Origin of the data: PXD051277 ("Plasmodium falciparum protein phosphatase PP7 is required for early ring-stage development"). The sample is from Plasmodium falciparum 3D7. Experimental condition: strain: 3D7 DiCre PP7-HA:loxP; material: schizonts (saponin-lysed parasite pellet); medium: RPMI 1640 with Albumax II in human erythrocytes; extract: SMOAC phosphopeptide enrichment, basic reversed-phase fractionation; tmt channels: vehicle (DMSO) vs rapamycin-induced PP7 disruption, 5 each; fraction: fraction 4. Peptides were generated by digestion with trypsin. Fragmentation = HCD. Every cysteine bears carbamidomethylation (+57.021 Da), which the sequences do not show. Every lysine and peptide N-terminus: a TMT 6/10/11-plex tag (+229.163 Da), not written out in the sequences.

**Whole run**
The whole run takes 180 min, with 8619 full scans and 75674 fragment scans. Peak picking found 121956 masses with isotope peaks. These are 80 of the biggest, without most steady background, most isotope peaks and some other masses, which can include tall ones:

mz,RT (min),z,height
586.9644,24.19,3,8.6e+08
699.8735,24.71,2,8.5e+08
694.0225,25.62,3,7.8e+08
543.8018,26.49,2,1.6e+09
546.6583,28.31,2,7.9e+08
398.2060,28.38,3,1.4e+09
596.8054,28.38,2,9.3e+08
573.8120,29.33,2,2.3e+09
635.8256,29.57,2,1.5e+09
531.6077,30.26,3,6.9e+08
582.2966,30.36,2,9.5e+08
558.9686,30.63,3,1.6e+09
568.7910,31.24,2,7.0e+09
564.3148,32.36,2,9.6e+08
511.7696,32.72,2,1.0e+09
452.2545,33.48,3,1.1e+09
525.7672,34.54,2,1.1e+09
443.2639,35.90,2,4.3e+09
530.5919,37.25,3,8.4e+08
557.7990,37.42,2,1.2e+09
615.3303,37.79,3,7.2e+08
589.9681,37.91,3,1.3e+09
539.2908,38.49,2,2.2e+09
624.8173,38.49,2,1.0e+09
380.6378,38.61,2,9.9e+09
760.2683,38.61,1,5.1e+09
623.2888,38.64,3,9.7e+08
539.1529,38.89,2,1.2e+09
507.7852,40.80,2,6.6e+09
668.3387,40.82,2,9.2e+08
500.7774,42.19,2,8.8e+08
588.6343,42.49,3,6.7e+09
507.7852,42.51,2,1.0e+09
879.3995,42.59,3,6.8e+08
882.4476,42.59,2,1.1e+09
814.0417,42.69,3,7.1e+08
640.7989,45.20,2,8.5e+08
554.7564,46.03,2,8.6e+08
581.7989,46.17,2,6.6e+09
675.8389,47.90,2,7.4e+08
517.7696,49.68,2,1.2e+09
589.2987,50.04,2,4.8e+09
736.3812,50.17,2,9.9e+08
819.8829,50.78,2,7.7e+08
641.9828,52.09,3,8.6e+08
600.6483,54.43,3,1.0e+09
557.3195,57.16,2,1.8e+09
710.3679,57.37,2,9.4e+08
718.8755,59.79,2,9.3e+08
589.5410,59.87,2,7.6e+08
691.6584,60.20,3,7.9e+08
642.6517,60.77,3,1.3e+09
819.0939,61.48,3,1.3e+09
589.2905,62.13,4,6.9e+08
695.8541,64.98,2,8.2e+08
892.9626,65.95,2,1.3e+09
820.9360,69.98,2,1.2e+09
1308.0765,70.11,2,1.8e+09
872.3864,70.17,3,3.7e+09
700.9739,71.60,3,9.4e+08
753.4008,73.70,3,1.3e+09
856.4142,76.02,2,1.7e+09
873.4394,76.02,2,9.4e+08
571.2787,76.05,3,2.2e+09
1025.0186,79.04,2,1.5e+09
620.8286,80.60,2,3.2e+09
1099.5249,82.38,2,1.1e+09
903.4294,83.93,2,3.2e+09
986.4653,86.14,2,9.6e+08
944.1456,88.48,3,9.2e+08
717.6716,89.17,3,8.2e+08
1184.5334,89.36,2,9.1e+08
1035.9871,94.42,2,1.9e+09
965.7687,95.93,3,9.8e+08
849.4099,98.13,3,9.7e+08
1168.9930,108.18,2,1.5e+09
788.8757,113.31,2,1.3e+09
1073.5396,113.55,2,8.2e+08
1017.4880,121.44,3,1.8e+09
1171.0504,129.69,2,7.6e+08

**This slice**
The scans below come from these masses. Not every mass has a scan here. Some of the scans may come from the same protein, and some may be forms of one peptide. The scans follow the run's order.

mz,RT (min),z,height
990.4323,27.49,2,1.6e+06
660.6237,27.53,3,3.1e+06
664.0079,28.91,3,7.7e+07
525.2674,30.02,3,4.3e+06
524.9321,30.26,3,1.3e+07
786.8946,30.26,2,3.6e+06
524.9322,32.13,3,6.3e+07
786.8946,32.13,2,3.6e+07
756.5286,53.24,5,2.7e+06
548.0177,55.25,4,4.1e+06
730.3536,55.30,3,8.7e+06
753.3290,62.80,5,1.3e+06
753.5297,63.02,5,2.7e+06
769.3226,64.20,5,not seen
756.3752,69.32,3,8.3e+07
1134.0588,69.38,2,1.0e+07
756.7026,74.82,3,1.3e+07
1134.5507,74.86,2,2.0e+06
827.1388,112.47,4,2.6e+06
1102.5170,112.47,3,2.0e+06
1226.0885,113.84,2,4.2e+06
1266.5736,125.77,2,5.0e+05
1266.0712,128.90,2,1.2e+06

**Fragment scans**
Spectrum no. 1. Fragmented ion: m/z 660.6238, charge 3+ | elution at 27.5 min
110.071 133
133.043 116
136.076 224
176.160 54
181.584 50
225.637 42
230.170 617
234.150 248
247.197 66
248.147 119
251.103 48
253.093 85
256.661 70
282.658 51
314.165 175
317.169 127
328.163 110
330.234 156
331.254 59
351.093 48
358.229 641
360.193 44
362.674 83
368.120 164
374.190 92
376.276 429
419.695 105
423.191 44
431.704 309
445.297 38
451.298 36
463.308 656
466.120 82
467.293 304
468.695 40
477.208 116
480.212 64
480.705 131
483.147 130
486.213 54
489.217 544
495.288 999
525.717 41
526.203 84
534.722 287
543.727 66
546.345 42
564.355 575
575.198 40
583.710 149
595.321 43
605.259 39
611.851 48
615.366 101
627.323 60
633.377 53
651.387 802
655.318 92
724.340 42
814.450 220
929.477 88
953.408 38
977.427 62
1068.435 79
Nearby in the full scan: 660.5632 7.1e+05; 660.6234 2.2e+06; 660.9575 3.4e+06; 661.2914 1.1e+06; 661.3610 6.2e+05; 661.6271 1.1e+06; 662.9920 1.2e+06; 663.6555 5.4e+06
First choice: QHCS[Phospho]NDDYSTSK - 99%
Source protein: Ubiquitin carboxyl-terminal hydrolase 1, putative (PF3D7_0104300, Q8I296)
Explained peaks:
- 376.276: y1
- 463.308: y2
- 564.355: y3
- 651.387: y4
- 814.450: y5
- 929.477: y6
- 358.229: b1
- 495.288: b2
- 248.147: b2^2+
- 655.318: b3
- 328.163: b3^2+
- 583.710: b7^2+
- 445.297: y2-H2O
- 546.345: y3-H2O
- 633.377: y4-H2O
- 724.340: b4-H3PO4
- 362.674: b4-H3PO4^2+
- 419.695: b5-H3PO4^2+
- 953.408: b6-H3PO4
- 477.208: b6-H3PO4^2+
- 1068.435: b7-H3PO4
- 534.722: b7-H3PO4^2+
- 575.198: b7-NH3^2+
- 330.234: a1
- 467.293: a2
- 627.323: a3
- 251.103: internal YS
- 110.071: H immonium
- 133.043: C(cam) immonium
- 136.076: Y immonium
- 230.170: whole tag

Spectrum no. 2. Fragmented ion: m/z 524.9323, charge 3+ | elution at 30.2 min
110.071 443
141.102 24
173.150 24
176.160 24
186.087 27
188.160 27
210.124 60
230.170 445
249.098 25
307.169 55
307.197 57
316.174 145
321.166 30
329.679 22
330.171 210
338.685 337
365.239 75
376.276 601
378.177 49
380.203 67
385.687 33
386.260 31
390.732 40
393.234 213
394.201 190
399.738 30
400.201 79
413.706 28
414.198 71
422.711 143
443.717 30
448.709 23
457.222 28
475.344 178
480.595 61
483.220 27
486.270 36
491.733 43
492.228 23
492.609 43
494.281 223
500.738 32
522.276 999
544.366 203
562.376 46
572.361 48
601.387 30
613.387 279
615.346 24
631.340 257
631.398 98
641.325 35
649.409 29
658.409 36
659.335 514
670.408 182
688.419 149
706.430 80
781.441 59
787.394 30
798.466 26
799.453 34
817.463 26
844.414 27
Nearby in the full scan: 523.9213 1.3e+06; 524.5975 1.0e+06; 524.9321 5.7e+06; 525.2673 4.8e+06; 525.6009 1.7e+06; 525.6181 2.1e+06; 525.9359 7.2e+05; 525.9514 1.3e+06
First choice: YEHQGS[Phospho]SVK - 95%
Source protein: Ubiquitin carboxyl-terminal hydrolase 1, putative (PF3D7_0104300, Q8I296)
Explained peaks:
- 376.276: y1
- 475.344: y2
- 562.376: y3
- 393.234: b1
- 522.276: b2
- 659.335: b3
- 330.171: b3^2+
- 787.394: b4
- 394.201: b4^2+
- 844.414: b5
- 422.711: b5^2+
- 544.366: y3-H2O
- 631.398: y4-H3PO4
- 688.419: y5-H3PO4
- 641.325: b3-H2O
- 321.166: b3-H2O^2+
- 385.687: b4-NH3^2+
- 413.706: b5-H2O^2+
- 414.198: b5-NH3^2+
- 457.222: b6-H3PO4^2+
- 500.738: b7-H3PO4^2+
- 365.239: a1
- 494.281: a2
- 631.340: a3
- 186.087: internal QG
- 110.071: H immonium
- 230.170: whole tag

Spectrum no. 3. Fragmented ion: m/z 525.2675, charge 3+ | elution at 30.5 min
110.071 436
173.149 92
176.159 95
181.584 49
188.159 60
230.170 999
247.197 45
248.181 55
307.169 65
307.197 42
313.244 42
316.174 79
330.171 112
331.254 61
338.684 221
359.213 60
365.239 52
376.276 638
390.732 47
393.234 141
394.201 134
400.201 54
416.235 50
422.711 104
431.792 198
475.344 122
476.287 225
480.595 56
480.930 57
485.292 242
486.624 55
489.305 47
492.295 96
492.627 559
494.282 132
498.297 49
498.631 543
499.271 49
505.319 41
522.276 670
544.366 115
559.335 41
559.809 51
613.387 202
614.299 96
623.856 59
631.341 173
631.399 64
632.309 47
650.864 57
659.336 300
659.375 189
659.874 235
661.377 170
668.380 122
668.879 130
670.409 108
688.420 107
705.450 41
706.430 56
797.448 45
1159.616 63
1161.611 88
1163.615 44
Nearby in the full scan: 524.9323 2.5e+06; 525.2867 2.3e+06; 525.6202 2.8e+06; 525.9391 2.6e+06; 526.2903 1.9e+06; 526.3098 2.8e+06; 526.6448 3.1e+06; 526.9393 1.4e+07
First choice: YEHQGSS[Phospho]VK isolated at M+1 - 75% or YEHQGS[Phospho]SVK isolated at M+1 - 15%
The peaks do not settle the modification site.
Source protein: Ubiquitin carboxyl-terminal hydrolase 1, putative (PF3D7_0104300, Q8I296)
Explained peaks, assuming the first:
- 376.276: y1
- 475.344: y2
- 393.234: b1
- 522.276: b2
- 659.336: b3
- 330.171: b3^2+
- 394.201: b4^2+
- 422.711: b5^2+
- 544.366: y3-H3PO4
- 631.399: y4-H3PO4
- 688.420: y5-H3PO4
- 365.239: a1
- 494.282: a2
- 631.341: a3
- 110.071: H immonium
- 230.170: whole tag

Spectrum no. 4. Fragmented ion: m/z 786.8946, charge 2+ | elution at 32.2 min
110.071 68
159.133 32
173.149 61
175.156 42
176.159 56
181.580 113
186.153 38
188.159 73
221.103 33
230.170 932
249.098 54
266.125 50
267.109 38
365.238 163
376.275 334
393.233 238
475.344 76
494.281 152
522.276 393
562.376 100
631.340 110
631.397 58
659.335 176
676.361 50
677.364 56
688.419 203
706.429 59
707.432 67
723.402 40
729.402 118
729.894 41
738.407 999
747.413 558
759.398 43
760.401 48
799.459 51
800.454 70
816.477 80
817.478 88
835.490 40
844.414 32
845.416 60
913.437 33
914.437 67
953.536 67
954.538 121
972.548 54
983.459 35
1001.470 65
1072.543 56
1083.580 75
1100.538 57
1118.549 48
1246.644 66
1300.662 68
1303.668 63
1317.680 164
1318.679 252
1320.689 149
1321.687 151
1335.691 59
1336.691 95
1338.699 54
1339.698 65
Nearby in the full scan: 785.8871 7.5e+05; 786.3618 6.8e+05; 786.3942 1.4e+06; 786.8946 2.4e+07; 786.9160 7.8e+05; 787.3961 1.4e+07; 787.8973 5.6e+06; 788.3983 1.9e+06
Same neutral mass as scan 2, in a different charge state, but 2 min later. Recurring here: that scan's b1, b2, b3, b5, y1, y2 and y3.
First choice: YEHQGS[Phospho]SVK - 95%
Source protein: Ubiquitin carboxyl-terminal hydrolase 1, putative (PF3D7_0104300, Q8I296)
Explained peaks:
- 376.275: y1
- 475.344: y2
- 562.376: y3
- 393.233: b1
- 522.276: b2
- 659.335: b3
- 844.414: b5
- 631.397: y4-H3PO4
- 688.419: y5-H3PO4
- 816.477: y6-H3PO4
- 953.536: y7-H3PO4
- 913.437: b6-H3PO4
- 365.238: a1
- 494.281: a2
- 631.340: a3
- 110.071: H immonium
- 230.170: whole tag

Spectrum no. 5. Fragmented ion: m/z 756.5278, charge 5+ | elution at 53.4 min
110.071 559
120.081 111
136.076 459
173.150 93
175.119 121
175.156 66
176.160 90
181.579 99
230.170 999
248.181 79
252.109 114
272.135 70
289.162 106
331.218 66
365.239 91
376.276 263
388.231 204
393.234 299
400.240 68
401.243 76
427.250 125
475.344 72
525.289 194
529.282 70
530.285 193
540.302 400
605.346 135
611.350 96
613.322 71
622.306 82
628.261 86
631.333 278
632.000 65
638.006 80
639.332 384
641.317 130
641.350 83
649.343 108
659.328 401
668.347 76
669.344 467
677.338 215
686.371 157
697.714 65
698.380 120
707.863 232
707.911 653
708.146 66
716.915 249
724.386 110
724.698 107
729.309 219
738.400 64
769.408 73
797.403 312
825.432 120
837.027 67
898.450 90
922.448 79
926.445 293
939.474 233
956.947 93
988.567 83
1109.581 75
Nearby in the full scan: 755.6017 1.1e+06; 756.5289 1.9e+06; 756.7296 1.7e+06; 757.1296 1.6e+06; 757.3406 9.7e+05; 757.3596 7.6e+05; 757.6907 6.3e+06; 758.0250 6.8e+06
First choice: YFEQEYGS[Phospho]DQHDQRNNSM[Oxidation]DAVNSVNHVNR - 50% or YFEQEYGSDQHDQRNNS[Phospho]M[Oxidation]DAVNSVNHVNR - 35% or YFEQEY[Phospho]GSDQHDQRNNSM[Oxidation]DAVNSVNHVNR - 10%
The peaks do not settle the modification site.
Source protein: Ubiquitin carboxyl-terminal hydrolase 1, putative (PF3D7_0104300, Q8I296)
Explained peaks, assuming the first:
- 175.119: y1
- 289.162: y2
- 388.231: y3
- 525.289: y4
- 639.332: y5
- 738.400: y6
- 825.432: y7
- 939.474: y8
- 1109.581: y10
- 393.234: b1
- 540.302: b2
- 669.344: b3
- 797.403: b4
- 926.445: b5
- 272.135: y2-NH3
- 622.306: y5-NH3
- 922.448: y8-NH3
- 365.239: a1
- 641.350: a3
- 769.408: a4
- 898.450: a5
- 252.109: internal NH
- 110.071: H immonium
- 120.081: F immonium
- 136.076: Y immonium
- 230.170: whole tag

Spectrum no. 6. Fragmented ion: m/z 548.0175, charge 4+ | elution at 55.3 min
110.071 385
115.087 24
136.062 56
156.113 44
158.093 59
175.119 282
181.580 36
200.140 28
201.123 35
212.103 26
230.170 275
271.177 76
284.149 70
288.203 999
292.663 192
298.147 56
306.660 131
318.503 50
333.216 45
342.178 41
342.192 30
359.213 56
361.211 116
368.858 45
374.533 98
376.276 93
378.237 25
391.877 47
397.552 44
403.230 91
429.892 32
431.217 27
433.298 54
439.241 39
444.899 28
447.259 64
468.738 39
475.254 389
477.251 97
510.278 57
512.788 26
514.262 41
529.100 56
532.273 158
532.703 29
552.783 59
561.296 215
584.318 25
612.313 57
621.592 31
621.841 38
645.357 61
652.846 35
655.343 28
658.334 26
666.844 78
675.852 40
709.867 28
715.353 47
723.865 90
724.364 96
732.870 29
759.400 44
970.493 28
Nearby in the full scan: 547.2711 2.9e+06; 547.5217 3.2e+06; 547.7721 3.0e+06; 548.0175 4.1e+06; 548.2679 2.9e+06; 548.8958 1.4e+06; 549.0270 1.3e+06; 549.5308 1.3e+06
First choice: MNHANRVS[Phospho]PNNIEDIR - 99%
Source protein: Ubiquitin carboxyl-terminal hydrolase 1, putative (PF3D7_0104300, Q8I296)
Explained peaks:
- 175.119: y1
- 288.203: y2
- 403.230: y3
- 532.273: y4
- 645.357: y5
- 759.400: y6
- 970.493: y8
- 361.211: b1
- 475.254: b2
- 612.313: b3
- 306.660: b3^2+
- 342.178: b4^2+
- 477.251: b6^2+
- 318.503: b6^3+
- 158.093: y1-NH3
- 271.177: y2-NH3
- 514.262: y4-H2O
- 298.147: b3-NH3^2+
- 468.738: b6-NH3^2+
- 561.296: b8-H3PO4^2+
- 666.844: b10-H3PO4^2+
- 723.865: b11-H3PO4^2+
- 333.216: a1
- 447.259: a2
- 584.318: a3
- 212.103: internal PN
- 110.071: H immonium
- 230.170: whole tag
- 724.364: b11-H3PO4^2+ iso1

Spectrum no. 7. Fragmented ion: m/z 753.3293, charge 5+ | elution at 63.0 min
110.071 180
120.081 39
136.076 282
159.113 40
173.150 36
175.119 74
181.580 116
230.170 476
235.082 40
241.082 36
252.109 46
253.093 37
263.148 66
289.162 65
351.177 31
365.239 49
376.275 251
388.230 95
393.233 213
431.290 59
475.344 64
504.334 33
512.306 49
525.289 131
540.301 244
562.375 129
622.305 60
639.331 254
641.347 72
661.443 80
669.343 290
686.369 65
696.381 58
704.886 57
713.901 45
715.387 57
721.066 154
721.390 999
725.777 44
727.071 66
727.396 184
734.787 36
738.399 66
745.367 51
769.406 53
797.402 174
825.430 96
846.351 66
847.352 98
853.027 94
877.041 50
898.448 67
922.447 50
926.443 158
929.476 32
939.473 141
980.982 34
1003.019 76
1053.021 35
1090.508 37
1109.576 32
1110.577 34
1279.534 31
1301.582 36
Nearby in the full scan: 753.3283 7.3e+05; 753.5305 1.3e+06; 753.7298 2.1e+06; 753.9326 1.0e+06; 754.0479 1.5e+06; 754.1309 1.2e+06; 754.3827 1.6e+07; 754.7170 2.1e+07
First choice: YFEQEYGSDQHDQRNNS[Phospho]MDAVNSVNHVNR - 45% or YFEQEYGS[Phospho]DQHDQRNNSMDAVNSVNHVNR - 45% or YFEQEY[Phospho]GSDQHDQRNNSMDAVNSVNHVNR - 5%
The peaks do not settle the modification site.
Source protein: Ubiquitin carboxyl-terminal hydrolase 1, putative (PF3D7_0104300, Q8I296)
Explained peaks, assuming the first:
- 175.119: y1
- 289.162: y2
- 388.230: y3
- 525.289: y4
- 263.148: y4^2+
- 639.331: y5
- 738.399: y6
- 825.430: y7
- 939.473: y8
- 1109.576: y10
- 393.233: b1
- 540.301: b2
- 669.343: b3
- 797.402: b4
- 926.443: b5
- 622.305: y5-NH3
- 922.447: y8-NH3
- 365.239: a1
- 512.306: a2
- 641.347: a3
- 769.406: a4
- 898.448: a5
- 252.109: internal NH
- 253.093: internal HD
- 351.177: internal VNH
- 110.071: H immonium
- 120.081: F immonium
- 136.076: Y immonium
- 230.170: whole tag
- 1110.577: y10 iso1

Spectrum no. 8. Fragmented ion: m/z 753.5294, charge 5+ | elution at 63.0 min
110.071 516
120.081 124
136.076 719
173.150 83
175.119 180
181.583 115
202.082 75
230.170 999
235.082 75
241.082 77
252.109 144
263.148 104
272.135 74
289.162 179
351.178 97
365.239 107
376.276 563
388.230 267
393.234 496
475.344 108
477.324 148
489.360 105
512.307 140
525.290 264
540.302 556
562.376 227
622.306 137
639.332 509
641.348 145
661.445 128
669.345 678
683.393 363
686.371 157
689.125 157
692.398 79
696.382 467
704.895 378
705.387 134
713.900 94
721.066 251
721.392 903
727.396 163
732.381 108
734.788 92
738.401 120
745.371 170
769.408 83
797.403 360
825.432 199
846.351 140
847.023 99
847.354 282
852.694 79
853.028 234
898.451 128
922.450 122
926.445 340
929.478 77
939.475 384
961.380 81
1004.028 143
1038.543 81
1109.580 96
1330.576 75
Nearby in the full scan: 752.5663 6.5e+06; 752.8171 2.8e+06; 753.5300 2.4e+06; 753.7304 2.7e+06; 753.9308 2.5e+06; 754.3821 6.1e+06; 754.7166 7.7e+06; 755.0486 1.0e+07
First choice: YFEQEYGS[Phospho]DQHDQRNNSMDAVNSVNHVNR isolated at M+1 - 60% or YFEQEYGSDQHDQRNNS[Phospho]MDAVNSVNHVNR isolated at M+1 - 30%
The peaks do not settle the modification site.
Source protein: Ubiquitin carboxyl-terminal hydrolase 1, putative (PF3D7_0104300, Q8I296)
Explained peaks, assuming the first:
- 175.119: y1
- 289.162: y2
- 388.230: y3
- 525.290: y4
- 263.148: y4^2+
- 639.332: y5
- 738.401: y6
- 825.432: y7
- 939.475: y8
- 1038.543: y9
- 1109.580: y10
- 393.234: b1
- 540.302: b2
- 669.345: b3
- 797.403: b4
- 926.445: b5
- 272.135: y2-NH3
- 622.306: y5-NH3
- 922.450: y8-NH3
- 1330.576: b9-H3PO4
- 365.239: a1
- 512.307: a2
- 641.348: a3
- 769.408: a4
- 898.451: a5
- 202.082: internal NS
- 252.109: internal NH
- 351.178: internal VNH
- 110.071: H immonium
- 120.081: F immonium
- 136.076: Y immonium
- 230.170: whole tag

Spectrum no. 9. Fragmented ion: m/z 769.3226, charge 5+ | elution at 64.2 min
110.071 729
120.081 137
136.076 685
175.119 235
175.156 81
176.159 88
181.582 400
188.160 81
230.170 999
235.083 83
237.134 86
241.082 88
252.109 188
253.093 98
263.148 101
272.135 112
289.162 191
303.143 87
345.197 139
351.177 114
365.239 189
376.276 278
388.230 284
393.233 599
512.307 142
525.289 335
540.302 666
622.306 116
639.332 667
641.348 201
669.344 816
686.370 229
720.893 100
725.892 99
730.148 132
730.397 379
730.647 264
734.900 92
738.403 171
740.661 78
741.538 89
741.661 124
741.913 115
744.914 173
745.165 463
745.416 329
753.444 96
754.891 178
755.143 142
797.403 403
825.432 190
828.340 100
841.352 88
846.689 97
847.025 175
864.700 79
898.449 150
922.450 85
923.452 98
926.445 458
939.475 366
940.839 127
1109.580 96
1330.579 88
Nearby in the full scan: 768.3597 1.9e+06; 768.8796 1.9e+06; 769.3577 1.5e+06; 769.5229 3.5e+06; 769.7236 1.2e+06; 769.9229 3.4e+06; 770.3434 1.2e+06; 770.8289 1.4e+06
First choice: YFEQEYGS[Phospho]DQHDQRNNS[Phospho]MDAVNSVNHVNR - 80% or YFEQEY[Phospho]GS[Phospho]DQHDQRNNSMDAVNSVNHVNR - 10% or YFEQEY[Phospho]GSDQHDQRNNS[Phospho]MDAVNSVNHVNR - 5%
The peaks do not settle the modification site.
Source protein: Ubiquitin carboxyl-terminal hydrolase 1, putative (PF3D7_0104300, Q8I296)
Explained peaks, assuming the first:
- 175.119: y1
- 289.162: y2
- 388.230: y3
- 525.289: y4
- 263.148: y4^2+
- 639.332: y5
- 738.403: y6
- 825.432: y7
- 939.475: y8
- 1109.580: y10
- 393.233: b1
- 540.302: b2
- 669.344: b3
- 797.403: b4
- 926.445: b5
- 272.135: y2-NH3
- 622.306: y5-NH3
- 922.450: y8-NH3
- 1330.579: b9-H3PO4
- 365.239: a1
- 512.307: a2
- 641.348: a3
- 898.449: a5
- 237.134: internal HV
- 252.109: internal NH
- 253.093: internal HD
- 351.177: internal VNH
- 110.071: H immonium
- 120.081: F immonium
- 136.076: Y immonium
- 230.170: whole tag
- 923.452: y8-NH3 iso1

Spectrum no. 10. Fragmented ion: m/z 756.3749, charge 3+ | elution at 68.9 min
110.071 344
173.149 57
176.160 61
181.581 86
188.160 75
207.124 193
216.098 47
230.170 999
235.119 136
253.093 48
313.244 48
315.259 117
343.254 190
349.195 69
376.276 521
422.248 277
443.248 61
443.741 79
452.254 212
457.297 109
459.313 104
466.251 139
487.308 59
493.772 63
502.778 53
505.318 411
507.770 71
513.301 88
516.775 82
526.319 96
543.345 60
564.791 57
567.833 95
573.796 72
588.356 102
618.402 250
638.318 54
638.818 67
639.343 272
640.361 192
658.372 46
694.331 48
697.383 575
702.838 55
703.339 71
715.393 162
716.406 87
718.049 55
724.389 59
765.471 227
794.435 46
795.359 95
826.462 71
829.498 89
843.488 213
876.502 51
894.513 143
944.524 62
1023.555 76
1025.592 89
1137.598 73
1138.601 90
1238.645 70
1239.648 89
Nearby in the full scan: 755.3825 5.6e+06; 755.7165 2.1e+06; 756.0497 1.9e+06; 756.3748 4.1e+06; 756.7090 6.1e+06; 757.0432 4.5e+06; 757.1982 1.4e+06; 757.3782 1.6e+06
First choice: INS[Phospho]NGPHTNEEFIEK - 99%
Source protein: Ubiquitin carboxyl-terminal hydrolase 1, putative (PF3D7_0104300, Q8I296)
Explained peaks:
- 376.276: y1
- 505.318: y2
- 618.402: y3
- 765.471: y4
- 894.513: y5
- 1023.555: y6
- 1137.598: y7
- 1238.645: y8
- 343.254: b1
- 457.297: b2
- 795.359: b5
- 487.308: y2-H2O
- 876.502: y5-H2O
- 526.319: b3-H3PO4
- 640.361: b4-H3PO4
- 697.383: b5-H3PO4
- 794.435: b6-H3PO4
- 466.251: b7-H3PO4^2+
- 516.775: b8-H3PO4^2+
- 573.796: b9-H3PO4^2+
- 638.318: b10-H3PO4^2+
- 702.838: b11-H3PO4^2+
- 315.259: a1
- 207.124: internal PH-CO
- 216.098: internal TN
- 235.119: internal PH
- 110.071: H immonium
- 230.170: whole tag
- 638.818: b10-H3PO4^2+ iso1
- 703.339: b11-H3PO4^2+ iso1
- 1138.601: y7 iso1
- 1239.648: y8 iso1

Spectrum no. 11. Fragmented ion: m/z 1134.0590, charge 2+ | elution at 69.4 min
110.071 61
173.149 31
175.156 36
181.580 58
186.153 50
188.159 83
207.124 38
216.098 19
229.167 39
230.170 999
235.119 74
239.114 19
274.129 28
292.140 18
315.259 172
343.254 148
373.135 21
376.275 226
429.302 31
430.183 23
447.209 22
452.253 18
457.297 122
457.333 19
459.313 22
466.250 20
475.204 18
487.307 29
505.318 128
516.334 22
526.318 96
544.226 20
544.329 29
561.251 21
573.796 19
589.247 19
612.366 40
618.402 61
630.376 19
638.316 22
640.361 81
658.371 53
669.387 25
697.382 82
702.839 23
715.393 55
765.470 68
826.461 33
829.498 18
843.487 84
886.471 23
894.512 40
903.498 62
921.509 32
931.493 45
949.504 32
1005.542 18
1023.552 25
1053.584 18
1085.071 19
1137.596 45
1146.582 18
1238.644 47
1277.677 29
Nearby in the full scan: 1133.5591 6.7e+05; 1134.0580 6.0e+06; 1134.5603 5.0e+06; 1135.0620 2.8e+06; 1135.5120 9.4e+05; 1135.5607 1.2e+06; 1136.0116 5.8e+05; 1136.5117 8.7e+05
The same neutral mass as scan 10, at another charge. A modification may sit on another residue here, which would move the fragments between the two sites. The peaks in common include that scan's b2, y1, y2, y3, y4, y5, y6 and y7.
First choice: INSNGPHT[Phospho]NEEFIEK - 90% or INS[Phospho]NGPHTNEEFIEK - 10%
The peaks do not settle the modification site.
Source protein: Ubiquitin carboxyl-terminal hydrolase 1, putative (PF3D7_0104300, Q8I296)
Explained peaks, assuming the first:
- 376.275: y1
- 505.318: y2
- 618.402: y3
- 765.470: y4
- 894.512: y5
- 1023.552: y6
- 1137.596: y7
- 343.254: b1
- 457.297: b2
- 544.329: b3
- 658.371: b4
- 715.393: b5
- 949.504: b7
- 487.307: y2-H2O
- 1005.542: y6-H2O
- 526.318: b3-H2O
- 640.361: b4-H2O
- 697.382: b5-H2O
- 931.493: b7-H2O
- 466.250: b7-H2O^2+
- 1146.582: b9-H3PO4
- 573.796: b9-H3PO4^2+
- 638.316: b10-H3PO4^2+
- 702.839: b11-H3PO4^2+
- 315.259: a1
- 429.302: a2
- 516.334: a3
- 630.376: a4
- 921.509: a7
- 1085.071: precursor-H3PO4^2+
- 207.124: internal PH-CO
- 235.119: internal PH
- 292.140: internal GPH
- 373.135: internal NEE
- 110.071: H immonium
- 230.170: whole tag

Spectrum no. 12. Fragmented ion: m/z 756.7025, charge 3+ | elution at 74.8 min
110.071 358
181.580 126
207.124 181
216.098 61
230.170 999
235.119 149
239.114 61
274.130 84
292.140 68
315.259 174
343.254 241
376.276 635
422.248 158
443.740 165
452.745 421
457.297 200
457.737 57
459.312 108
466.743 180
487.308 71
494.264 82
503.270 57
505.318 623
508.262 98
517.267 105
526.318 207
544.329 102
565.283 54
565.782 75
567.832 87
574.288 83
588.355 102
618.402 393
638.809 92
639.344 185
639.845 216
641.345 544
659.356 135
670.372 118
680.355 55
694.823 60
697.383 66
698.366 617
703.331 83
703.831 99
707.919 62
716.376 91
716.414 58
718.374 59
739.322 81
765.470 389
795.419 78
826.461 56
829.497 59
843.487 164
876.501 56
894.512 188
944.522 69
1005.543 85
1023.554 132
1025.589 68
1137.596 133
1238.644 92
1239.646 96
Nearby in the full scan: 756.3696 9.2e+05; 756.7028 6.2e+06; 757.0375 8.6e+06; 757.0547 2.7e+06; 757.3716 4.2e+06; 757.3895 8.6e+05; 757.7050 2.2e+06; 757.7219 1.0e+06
Against scan 11, the neutral mass is about 0.98 Da heavier. Recurring here: scan 11's b3, y1, y2, y3, y4, y5, y6 and y7. Moved by the same mass: scan 11's b4 to 659.356, b5 to 716.376.
First choice: INSN[Deamidated]GPHT[Phospho]NEEFIEK - 90%
Source protein: Ubiquitin carboxyl-terminal hydrolase 1, putative (PF3D7_0104300, Q8I296)
Explained peaks:
- 376.276: y1
- 505.318: y2
- 618.402: y3
- 765.470: y4
- 894.512: y5
- 1023.554: y6
- 1137.596: y7
- 343.254: b1
- 457.297: b2
- 544.329: b3
- 659.356: b4
- 716.376: b5
- 487.308: y2-H2O
- 876.501: y5-H2O
- 1005.543: y6-H2O
- 526.318: b3-H2O
- 641.345: b4-H2O
- 698.366: b5-H2O
- 795.419: b6-H2O
- 466.743: b7-H2O^2+
- 517.267: b8-H3PO4^2+
- 574.288: b9-H3PO4^2+
- 638.809: b10-H3PO4^2+
- 703.331: b11-H3PO4^2+
- 315.259: a1
- 207.124: internal PH-CO
- 235.119: internal PH
- 292.140: internal GPH
- 110.071: H immonium
- 230.170: whole tag
- 703.831: b11-H3PO4^2+ iso1

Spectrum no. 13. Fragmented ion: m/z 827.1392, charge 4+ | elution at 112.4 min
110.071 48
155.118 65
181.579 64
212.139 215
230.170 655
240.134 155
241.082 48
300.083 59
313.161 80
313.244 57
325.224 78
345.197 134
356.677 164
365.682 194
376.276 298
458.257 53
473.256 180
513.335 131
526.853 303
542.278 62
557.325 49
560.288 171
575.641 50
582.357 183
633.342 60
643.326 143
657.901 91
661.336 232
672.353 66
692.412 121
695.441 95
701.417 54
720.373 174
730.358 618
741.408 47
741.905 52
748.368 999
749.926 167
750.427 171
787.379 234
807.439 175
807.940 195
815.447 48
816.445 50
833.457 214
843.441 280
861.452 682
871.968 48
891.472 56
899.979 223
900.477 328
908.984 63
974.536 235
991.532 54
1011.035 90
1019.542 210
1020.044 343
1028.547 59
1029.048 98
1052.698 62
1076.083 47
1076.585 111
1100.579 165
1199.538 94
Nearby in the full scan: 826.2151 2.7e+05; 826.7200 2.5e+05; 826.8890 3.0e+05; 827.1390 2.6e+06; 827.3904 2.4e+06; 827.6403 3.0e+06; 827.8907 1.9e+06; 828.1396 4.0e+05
First choice: DQSTSIIGS[Phospho]LGQDDS[Phospho]FDKIS[Phospho]HK - 90%
Source protein: Ubiquitin carboxyl-terminal hydrolase 1, putative (PF3D7_0104300, Q8I296)
Explained peaks:
- 376.276: y1
- 513.335: y2
- 345.197: b1
- 473.256: b2
- 560.288: b3
- 661.336: b4
- 748.368: b5
- 861.452: b6
- 974.536: b7
- 582.357: y3-H3PO4
- 695.441: y4-H3PO4
- 1052.698: y5-H3PO4
- 526.853: y5-H3PO4^2+
- 657.901: y7-H3PO4^2+
- 542.278: b3-H2O
- 643.326: b4-H2O
- 730.358: b5-H2O
- 843.441: b6-H2O
- 1100.579: b9-H3PO4
- 633.342: a4
- 720.373: a5
- 833.457: a6
- 110.071: H immonium
- 230.170: whole tag

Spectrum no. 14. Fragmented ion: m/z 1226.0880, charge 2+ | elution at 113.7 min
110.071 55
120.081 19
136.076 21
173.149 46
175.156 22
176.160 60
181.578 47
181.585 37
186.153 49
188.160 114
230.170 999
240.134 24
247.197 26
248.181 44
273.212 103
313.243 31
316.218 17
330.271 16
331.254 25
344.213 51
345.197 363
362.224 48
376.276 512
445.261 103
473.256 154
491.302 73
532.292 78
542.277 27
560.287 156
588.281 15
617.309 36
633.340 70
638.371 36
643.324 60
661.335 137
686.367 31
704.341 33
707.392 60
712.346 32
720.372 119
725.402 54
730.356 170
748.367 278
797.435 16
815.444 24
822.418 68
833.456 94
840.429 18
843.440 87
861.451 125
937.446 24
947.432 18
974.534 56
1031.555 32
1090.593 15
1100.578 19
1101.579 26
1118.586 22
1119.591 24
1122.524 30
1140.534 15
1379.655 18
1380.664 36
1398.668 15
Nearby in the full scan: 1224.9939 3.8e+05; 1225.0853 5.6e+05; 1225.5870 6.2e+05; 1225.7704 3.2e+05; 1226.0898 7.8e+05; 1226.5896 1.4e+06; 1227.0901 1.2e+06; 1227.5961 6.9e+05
Against scan 13, the neutral mass is about 854.37 Da lighter. Recurring here: scan 13's b1, b2, b3, b4, b5, b6, b7 and y1.
First choice: DQSTSIIGS[Phospho]LGQDDSFDK - 75% or DQSTSIIGSLGQDDS[Phospho]FDK - 25%
The peaks do not settle the modification site.
Source protein: Ubiquitin carboxyl-terminal hydrolase 1, putative (PF3D7_0104300, Q8I296)
Explained peaks, assuming the first:
- 376.276: y1
- 491.302: y2
- 638.371: y3
- 725.402: y4
- 840.429: y5
- 1140.534: y8
- 345.197: b1
- 473.256: b2
- 560.287: b3
- 661.335: b4
- 748.367: b5
- 861.451: b6
- 974.534: b7
- 1031.555: b8
- 707.392: y4-H2O
- 822.418: y5-H2O
- 937.446: y6-H2O
- 1122.524: y8-H2O
- 1379.655: y11-H3PO4
- 542.277: b3-H2O
- 643.324: b4-H2O
- 730.356: b5-H2O
- 843.440: b6-H2O
- 1100.578: b9-H3PO4
- 445.261: a2
- 532.292: a3
- 633.340: a4
- 720.372: a5
- 833.456: a6
- 120.081: F immonium
- 230.170: whole tag
- 1101.579: b9-H3PO4 iso1

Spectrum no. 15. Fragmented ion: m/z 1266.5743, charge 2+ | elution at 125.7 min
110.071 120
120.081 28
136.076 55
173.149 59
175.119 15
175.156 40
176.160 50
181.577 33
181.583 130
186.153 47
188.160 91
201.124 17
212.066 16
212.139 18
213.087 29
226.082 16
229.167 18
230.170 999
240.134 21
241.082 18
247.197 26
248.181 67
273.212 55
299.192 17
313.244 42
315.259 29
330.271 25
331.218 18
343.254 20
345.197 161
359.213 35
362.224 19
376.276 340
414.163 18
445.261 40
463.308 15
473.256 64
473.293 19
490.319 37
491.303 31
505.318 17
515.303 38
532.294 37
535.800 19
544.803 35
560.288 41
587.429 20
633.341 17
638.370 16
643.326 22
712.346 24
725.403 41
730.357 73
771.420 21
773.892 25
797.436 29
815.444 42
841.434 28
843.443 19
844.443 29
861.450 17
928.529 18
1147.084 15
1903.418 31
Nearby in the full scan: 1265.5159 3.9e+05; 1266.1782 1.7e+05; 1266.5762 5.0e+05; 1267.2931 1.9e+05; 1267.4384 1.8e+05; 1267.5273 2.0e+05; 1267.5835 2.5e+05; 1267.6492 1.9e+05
First choice: DQSTS[Phospho]IIGS[Phospho]LGQDDSFDK isolated at M+1 - 50% or DQST[Phospho]SIIGS[Phospho]LGQDDSFDK isolated at M+1 - 40% or DQSTSIIGS[Phospho]LGQDDS[Phospho]FDK isolated at M+1 - 5%
The peaks do not settle the modification site.
Source protein: Ubiquitin carboxyl-terminal hydrolase 1, putative (PF3D7_0104300, Q8I296)
Explained peaks, assuming the first:
- 376.276: y1
- 491.303: y2
- 638.370: y3
- 725.403: y4
- 345.197: b1
- 473.256: b2
- 560.288: b3
- 473.293: y2-H2O
- 643.326: b4-H2O
- 730.357: b5-H3PO4
- 843.443: b6-H3PO4
- 445.261: a2
- 532.294: a3
- 120.081: F immonium
- 230.170: whole tag
- 844.443: b6-H3PO4 iso1

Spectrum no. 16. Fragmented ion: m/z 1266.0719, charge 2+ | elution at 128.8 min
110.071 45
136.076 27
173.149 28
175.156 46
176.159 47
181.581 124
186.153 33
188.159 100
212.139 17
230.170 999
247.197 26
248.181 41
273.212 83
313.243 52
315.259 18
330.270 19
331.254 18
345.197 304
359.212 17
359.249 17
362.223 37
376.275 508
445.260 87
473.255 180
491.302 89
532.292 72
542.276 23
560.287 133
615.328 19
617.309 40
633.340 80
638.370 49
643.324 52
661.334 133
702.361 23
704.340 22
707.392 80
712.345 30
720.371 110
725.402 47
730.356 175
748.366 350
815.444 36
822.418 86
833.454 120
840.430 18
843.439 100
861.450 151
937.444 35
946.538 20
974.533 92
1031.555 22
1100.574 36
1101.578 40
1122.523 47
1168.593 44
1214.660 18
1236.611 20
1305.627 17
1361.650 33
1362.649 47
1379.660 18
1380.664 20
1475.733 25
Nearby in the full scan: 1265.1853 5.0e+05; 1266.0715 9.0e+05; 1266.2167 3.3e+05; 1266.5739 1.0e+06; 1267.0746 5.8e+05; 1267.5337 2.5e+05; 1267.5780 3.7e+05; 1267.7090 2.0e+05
Against scan 13, this peptide measures about 774.40 Da lighter. Shared peaks include that scan's b1, b2, b3, b4, b5, b6, b7 and y1.
First choice: DQSTSIIGS[Phospho]LGQDDS[Phospho]FDK - 99%
Source protein: Ubiquitin carboxyl-terminal hydrolase 1, putative (PF3D7_0104300, Q8I296)
Explained peaks:
- 376.275: y1
- 491.302: y2
- 638.370: y3
- 345.197: b1
- 473.255: b2
- 560.287: b3
- 661.334: b4
- 748.366: b5
- 861.450: b6
- 974.533: b7
- 1031.555: b8
- 359.249: y1-NH3
- 707.392: y4-H3PO4
- 822.418: y5-H3PO4
- 937.444: y6-H3PO4
- 1122.523: y8-H3PO4
- 542.276: b3-H2O
- 643.324: b4-H2O
- 730.356: b5-H2O
- 843.439: b6-H2O
- 1100.574: b9-H3PO4
- 445.260: a2
- 532.292: a3
- 633.340: a4
- 720.371: a5
- 833.454: a6
- 946.538: a7
- 230.170: whole tag
- 1101.578: b9-H3PO4 iso1

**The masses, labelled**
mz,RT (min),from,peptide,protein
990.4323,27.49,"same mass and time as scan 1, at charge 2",QHCS[Phospho]NDDYSTSK,"Ubiquitin carboxyl-terminal hydrolase 1, putative (Q8I296)"
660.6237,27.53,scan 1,QHCS[Phospho]NDDYSTSK,"Ubiquitin carboxyl-terminal hydrolase 1, putative (Q8I296)"
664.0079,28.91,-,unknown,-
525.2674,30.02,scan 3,YEHQGSS[Phospho]VK isolated at M+1 (site uncertain),"Ubiquitin carboxyl-terminal hydrolase 1, putative (Q8I296)"
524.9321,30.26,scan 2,YEHQGS[Phospho]SVK,"Ubiquitin carboxyl-terminal hydrolase 1, putative (Q8I296)"
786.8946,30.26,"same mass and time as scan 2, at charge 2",YEHQGS[Phospho]SVK,"Ubiquitin carboxyl-terminal hydrolase 1, putative (Q8I296)"
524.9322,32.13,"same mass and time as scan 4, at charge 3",YEHQGS[Phospho]SVK,"Ubiquitin carboxyl-terminal hydrolase 1, putative (Q8I296)"
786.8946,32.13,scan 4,YEHQGS[Phospho]SVK,"Ubiquitin carboxyl-terminal hydrolase 1, putative (Q8I296)"
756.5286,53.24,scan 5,YFEQEYGS[Phospho]DQHDQRNNSM[Oxidation]DAVNSVNHVNR (site uncertain),"Ubiquitin carboxyl-terminal hydrolase 1, putative (Q8I296)"
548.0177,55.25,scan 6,MNHANRVS[Phospho]PNNIEDIR,"Ubiquitin carboxyl-terminal hydrolase 1, putative (Q8I296)"
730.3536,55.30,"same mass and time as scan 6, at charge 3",MNHANRVS[Phospho]PNNIEDIR,"Ubiquitin carboxyl-terminal hydrolase 1, putative (Q8I296)"
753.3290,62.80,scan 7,YFEQEYGSDQHDQRNNS[Phospho]MDAVNSVNHVNR (site uncertain),"Ubiquitin carboxyl-terminal hydrolase 1, putative (Q8I296)"
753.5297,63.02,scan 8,YFEQEYGS[Phospho]DQHDQRNNSMDAVNSVNHVNR isolated at M+1 (site uncertain),"Ubiquitin carboxyl-terminal hydrolase 1, putative (Q8I296)"
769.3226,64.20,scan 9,YFEQEYGS[Phospho]DQHDQRNNS[Phospho]MDAVNSVNHVNR (site uncertain),"Ubiquitin carboxyl-terminal hydrolase 1, putative (Q8I296)"
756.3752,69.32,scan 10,INS[Phospho]NGPHTNEEFIEK,"Ubiquitin carboxyl-terminal hydrolase 1, putative (Q8I296)"
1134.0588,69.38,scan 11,INSNGPHT[Phospho]NEEFIEK (site uncertain),"Ubiquitin carboxyl-terminal hydrolase 1, putative (Q8I296)"
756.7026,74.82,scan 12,INSN[Deamidated]GPHT[Phospho]NEEFIEK,"Ubiquitin carboxyl-terminal hydrolase 1, putative (Q8I296)"
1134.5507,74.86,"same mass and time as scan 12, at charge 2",INSN[Deamidated]GPHT[Phospho]NEEFIEK,"Ubiquitin carboxyl-terminal hydrolase 1, putative (Q8I296)"
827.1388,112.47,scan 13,DQSTSIIGS[Phospho]LGQDDS[Phospho]FDKIS[Phospho]HK,"Ubiquitin carboxyl-terminal hydrolase 1, putative (Q8I296)"
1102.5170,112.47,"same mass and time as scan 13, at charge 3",DQSTSIIGS[Phospho]LGQDDS[Phospho]FDKIS[Phospho]HK,"Ubiquitin carboxyl-terminal hydrolase 1, putative (Q8I296)"
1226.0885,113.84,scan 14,DQSTSIIGS[Phospho]LGQDDSFDK (site uncertain),"Ubiquitin carboxyl-terminal hydrolase 1, putative (Q8I296)"
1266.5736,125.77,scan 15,DQSTS[Phospho]IIGS[Phospho]LGQDDSFDK isolated at M+1 (site uncertain),"Ubiquitin carboxyl-terminal hydrolase 1, putative (Q8I296)"
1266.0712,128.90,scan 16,DQSTSIIGS[Phospho]LGQDDS[Phospho]FDK,"Ubiquitin carboxyl-terminal hydrolase 1, putative (Q8I296)"

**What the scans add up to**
- Scans 1, 2, 3, 4, 5, 6, 7, 8, 9, 10, 11, 12, 13, 14, 15 and 16: 7 peptides of Ubiquitin carboxyl-terminal hydrolase 1, putative (PF3D7_0104300, Q8I296). These scans cover residues 2826-2834, 2898-2934, 2965-2976, 3040-3068 and 3123-3138 of its 3499 residues.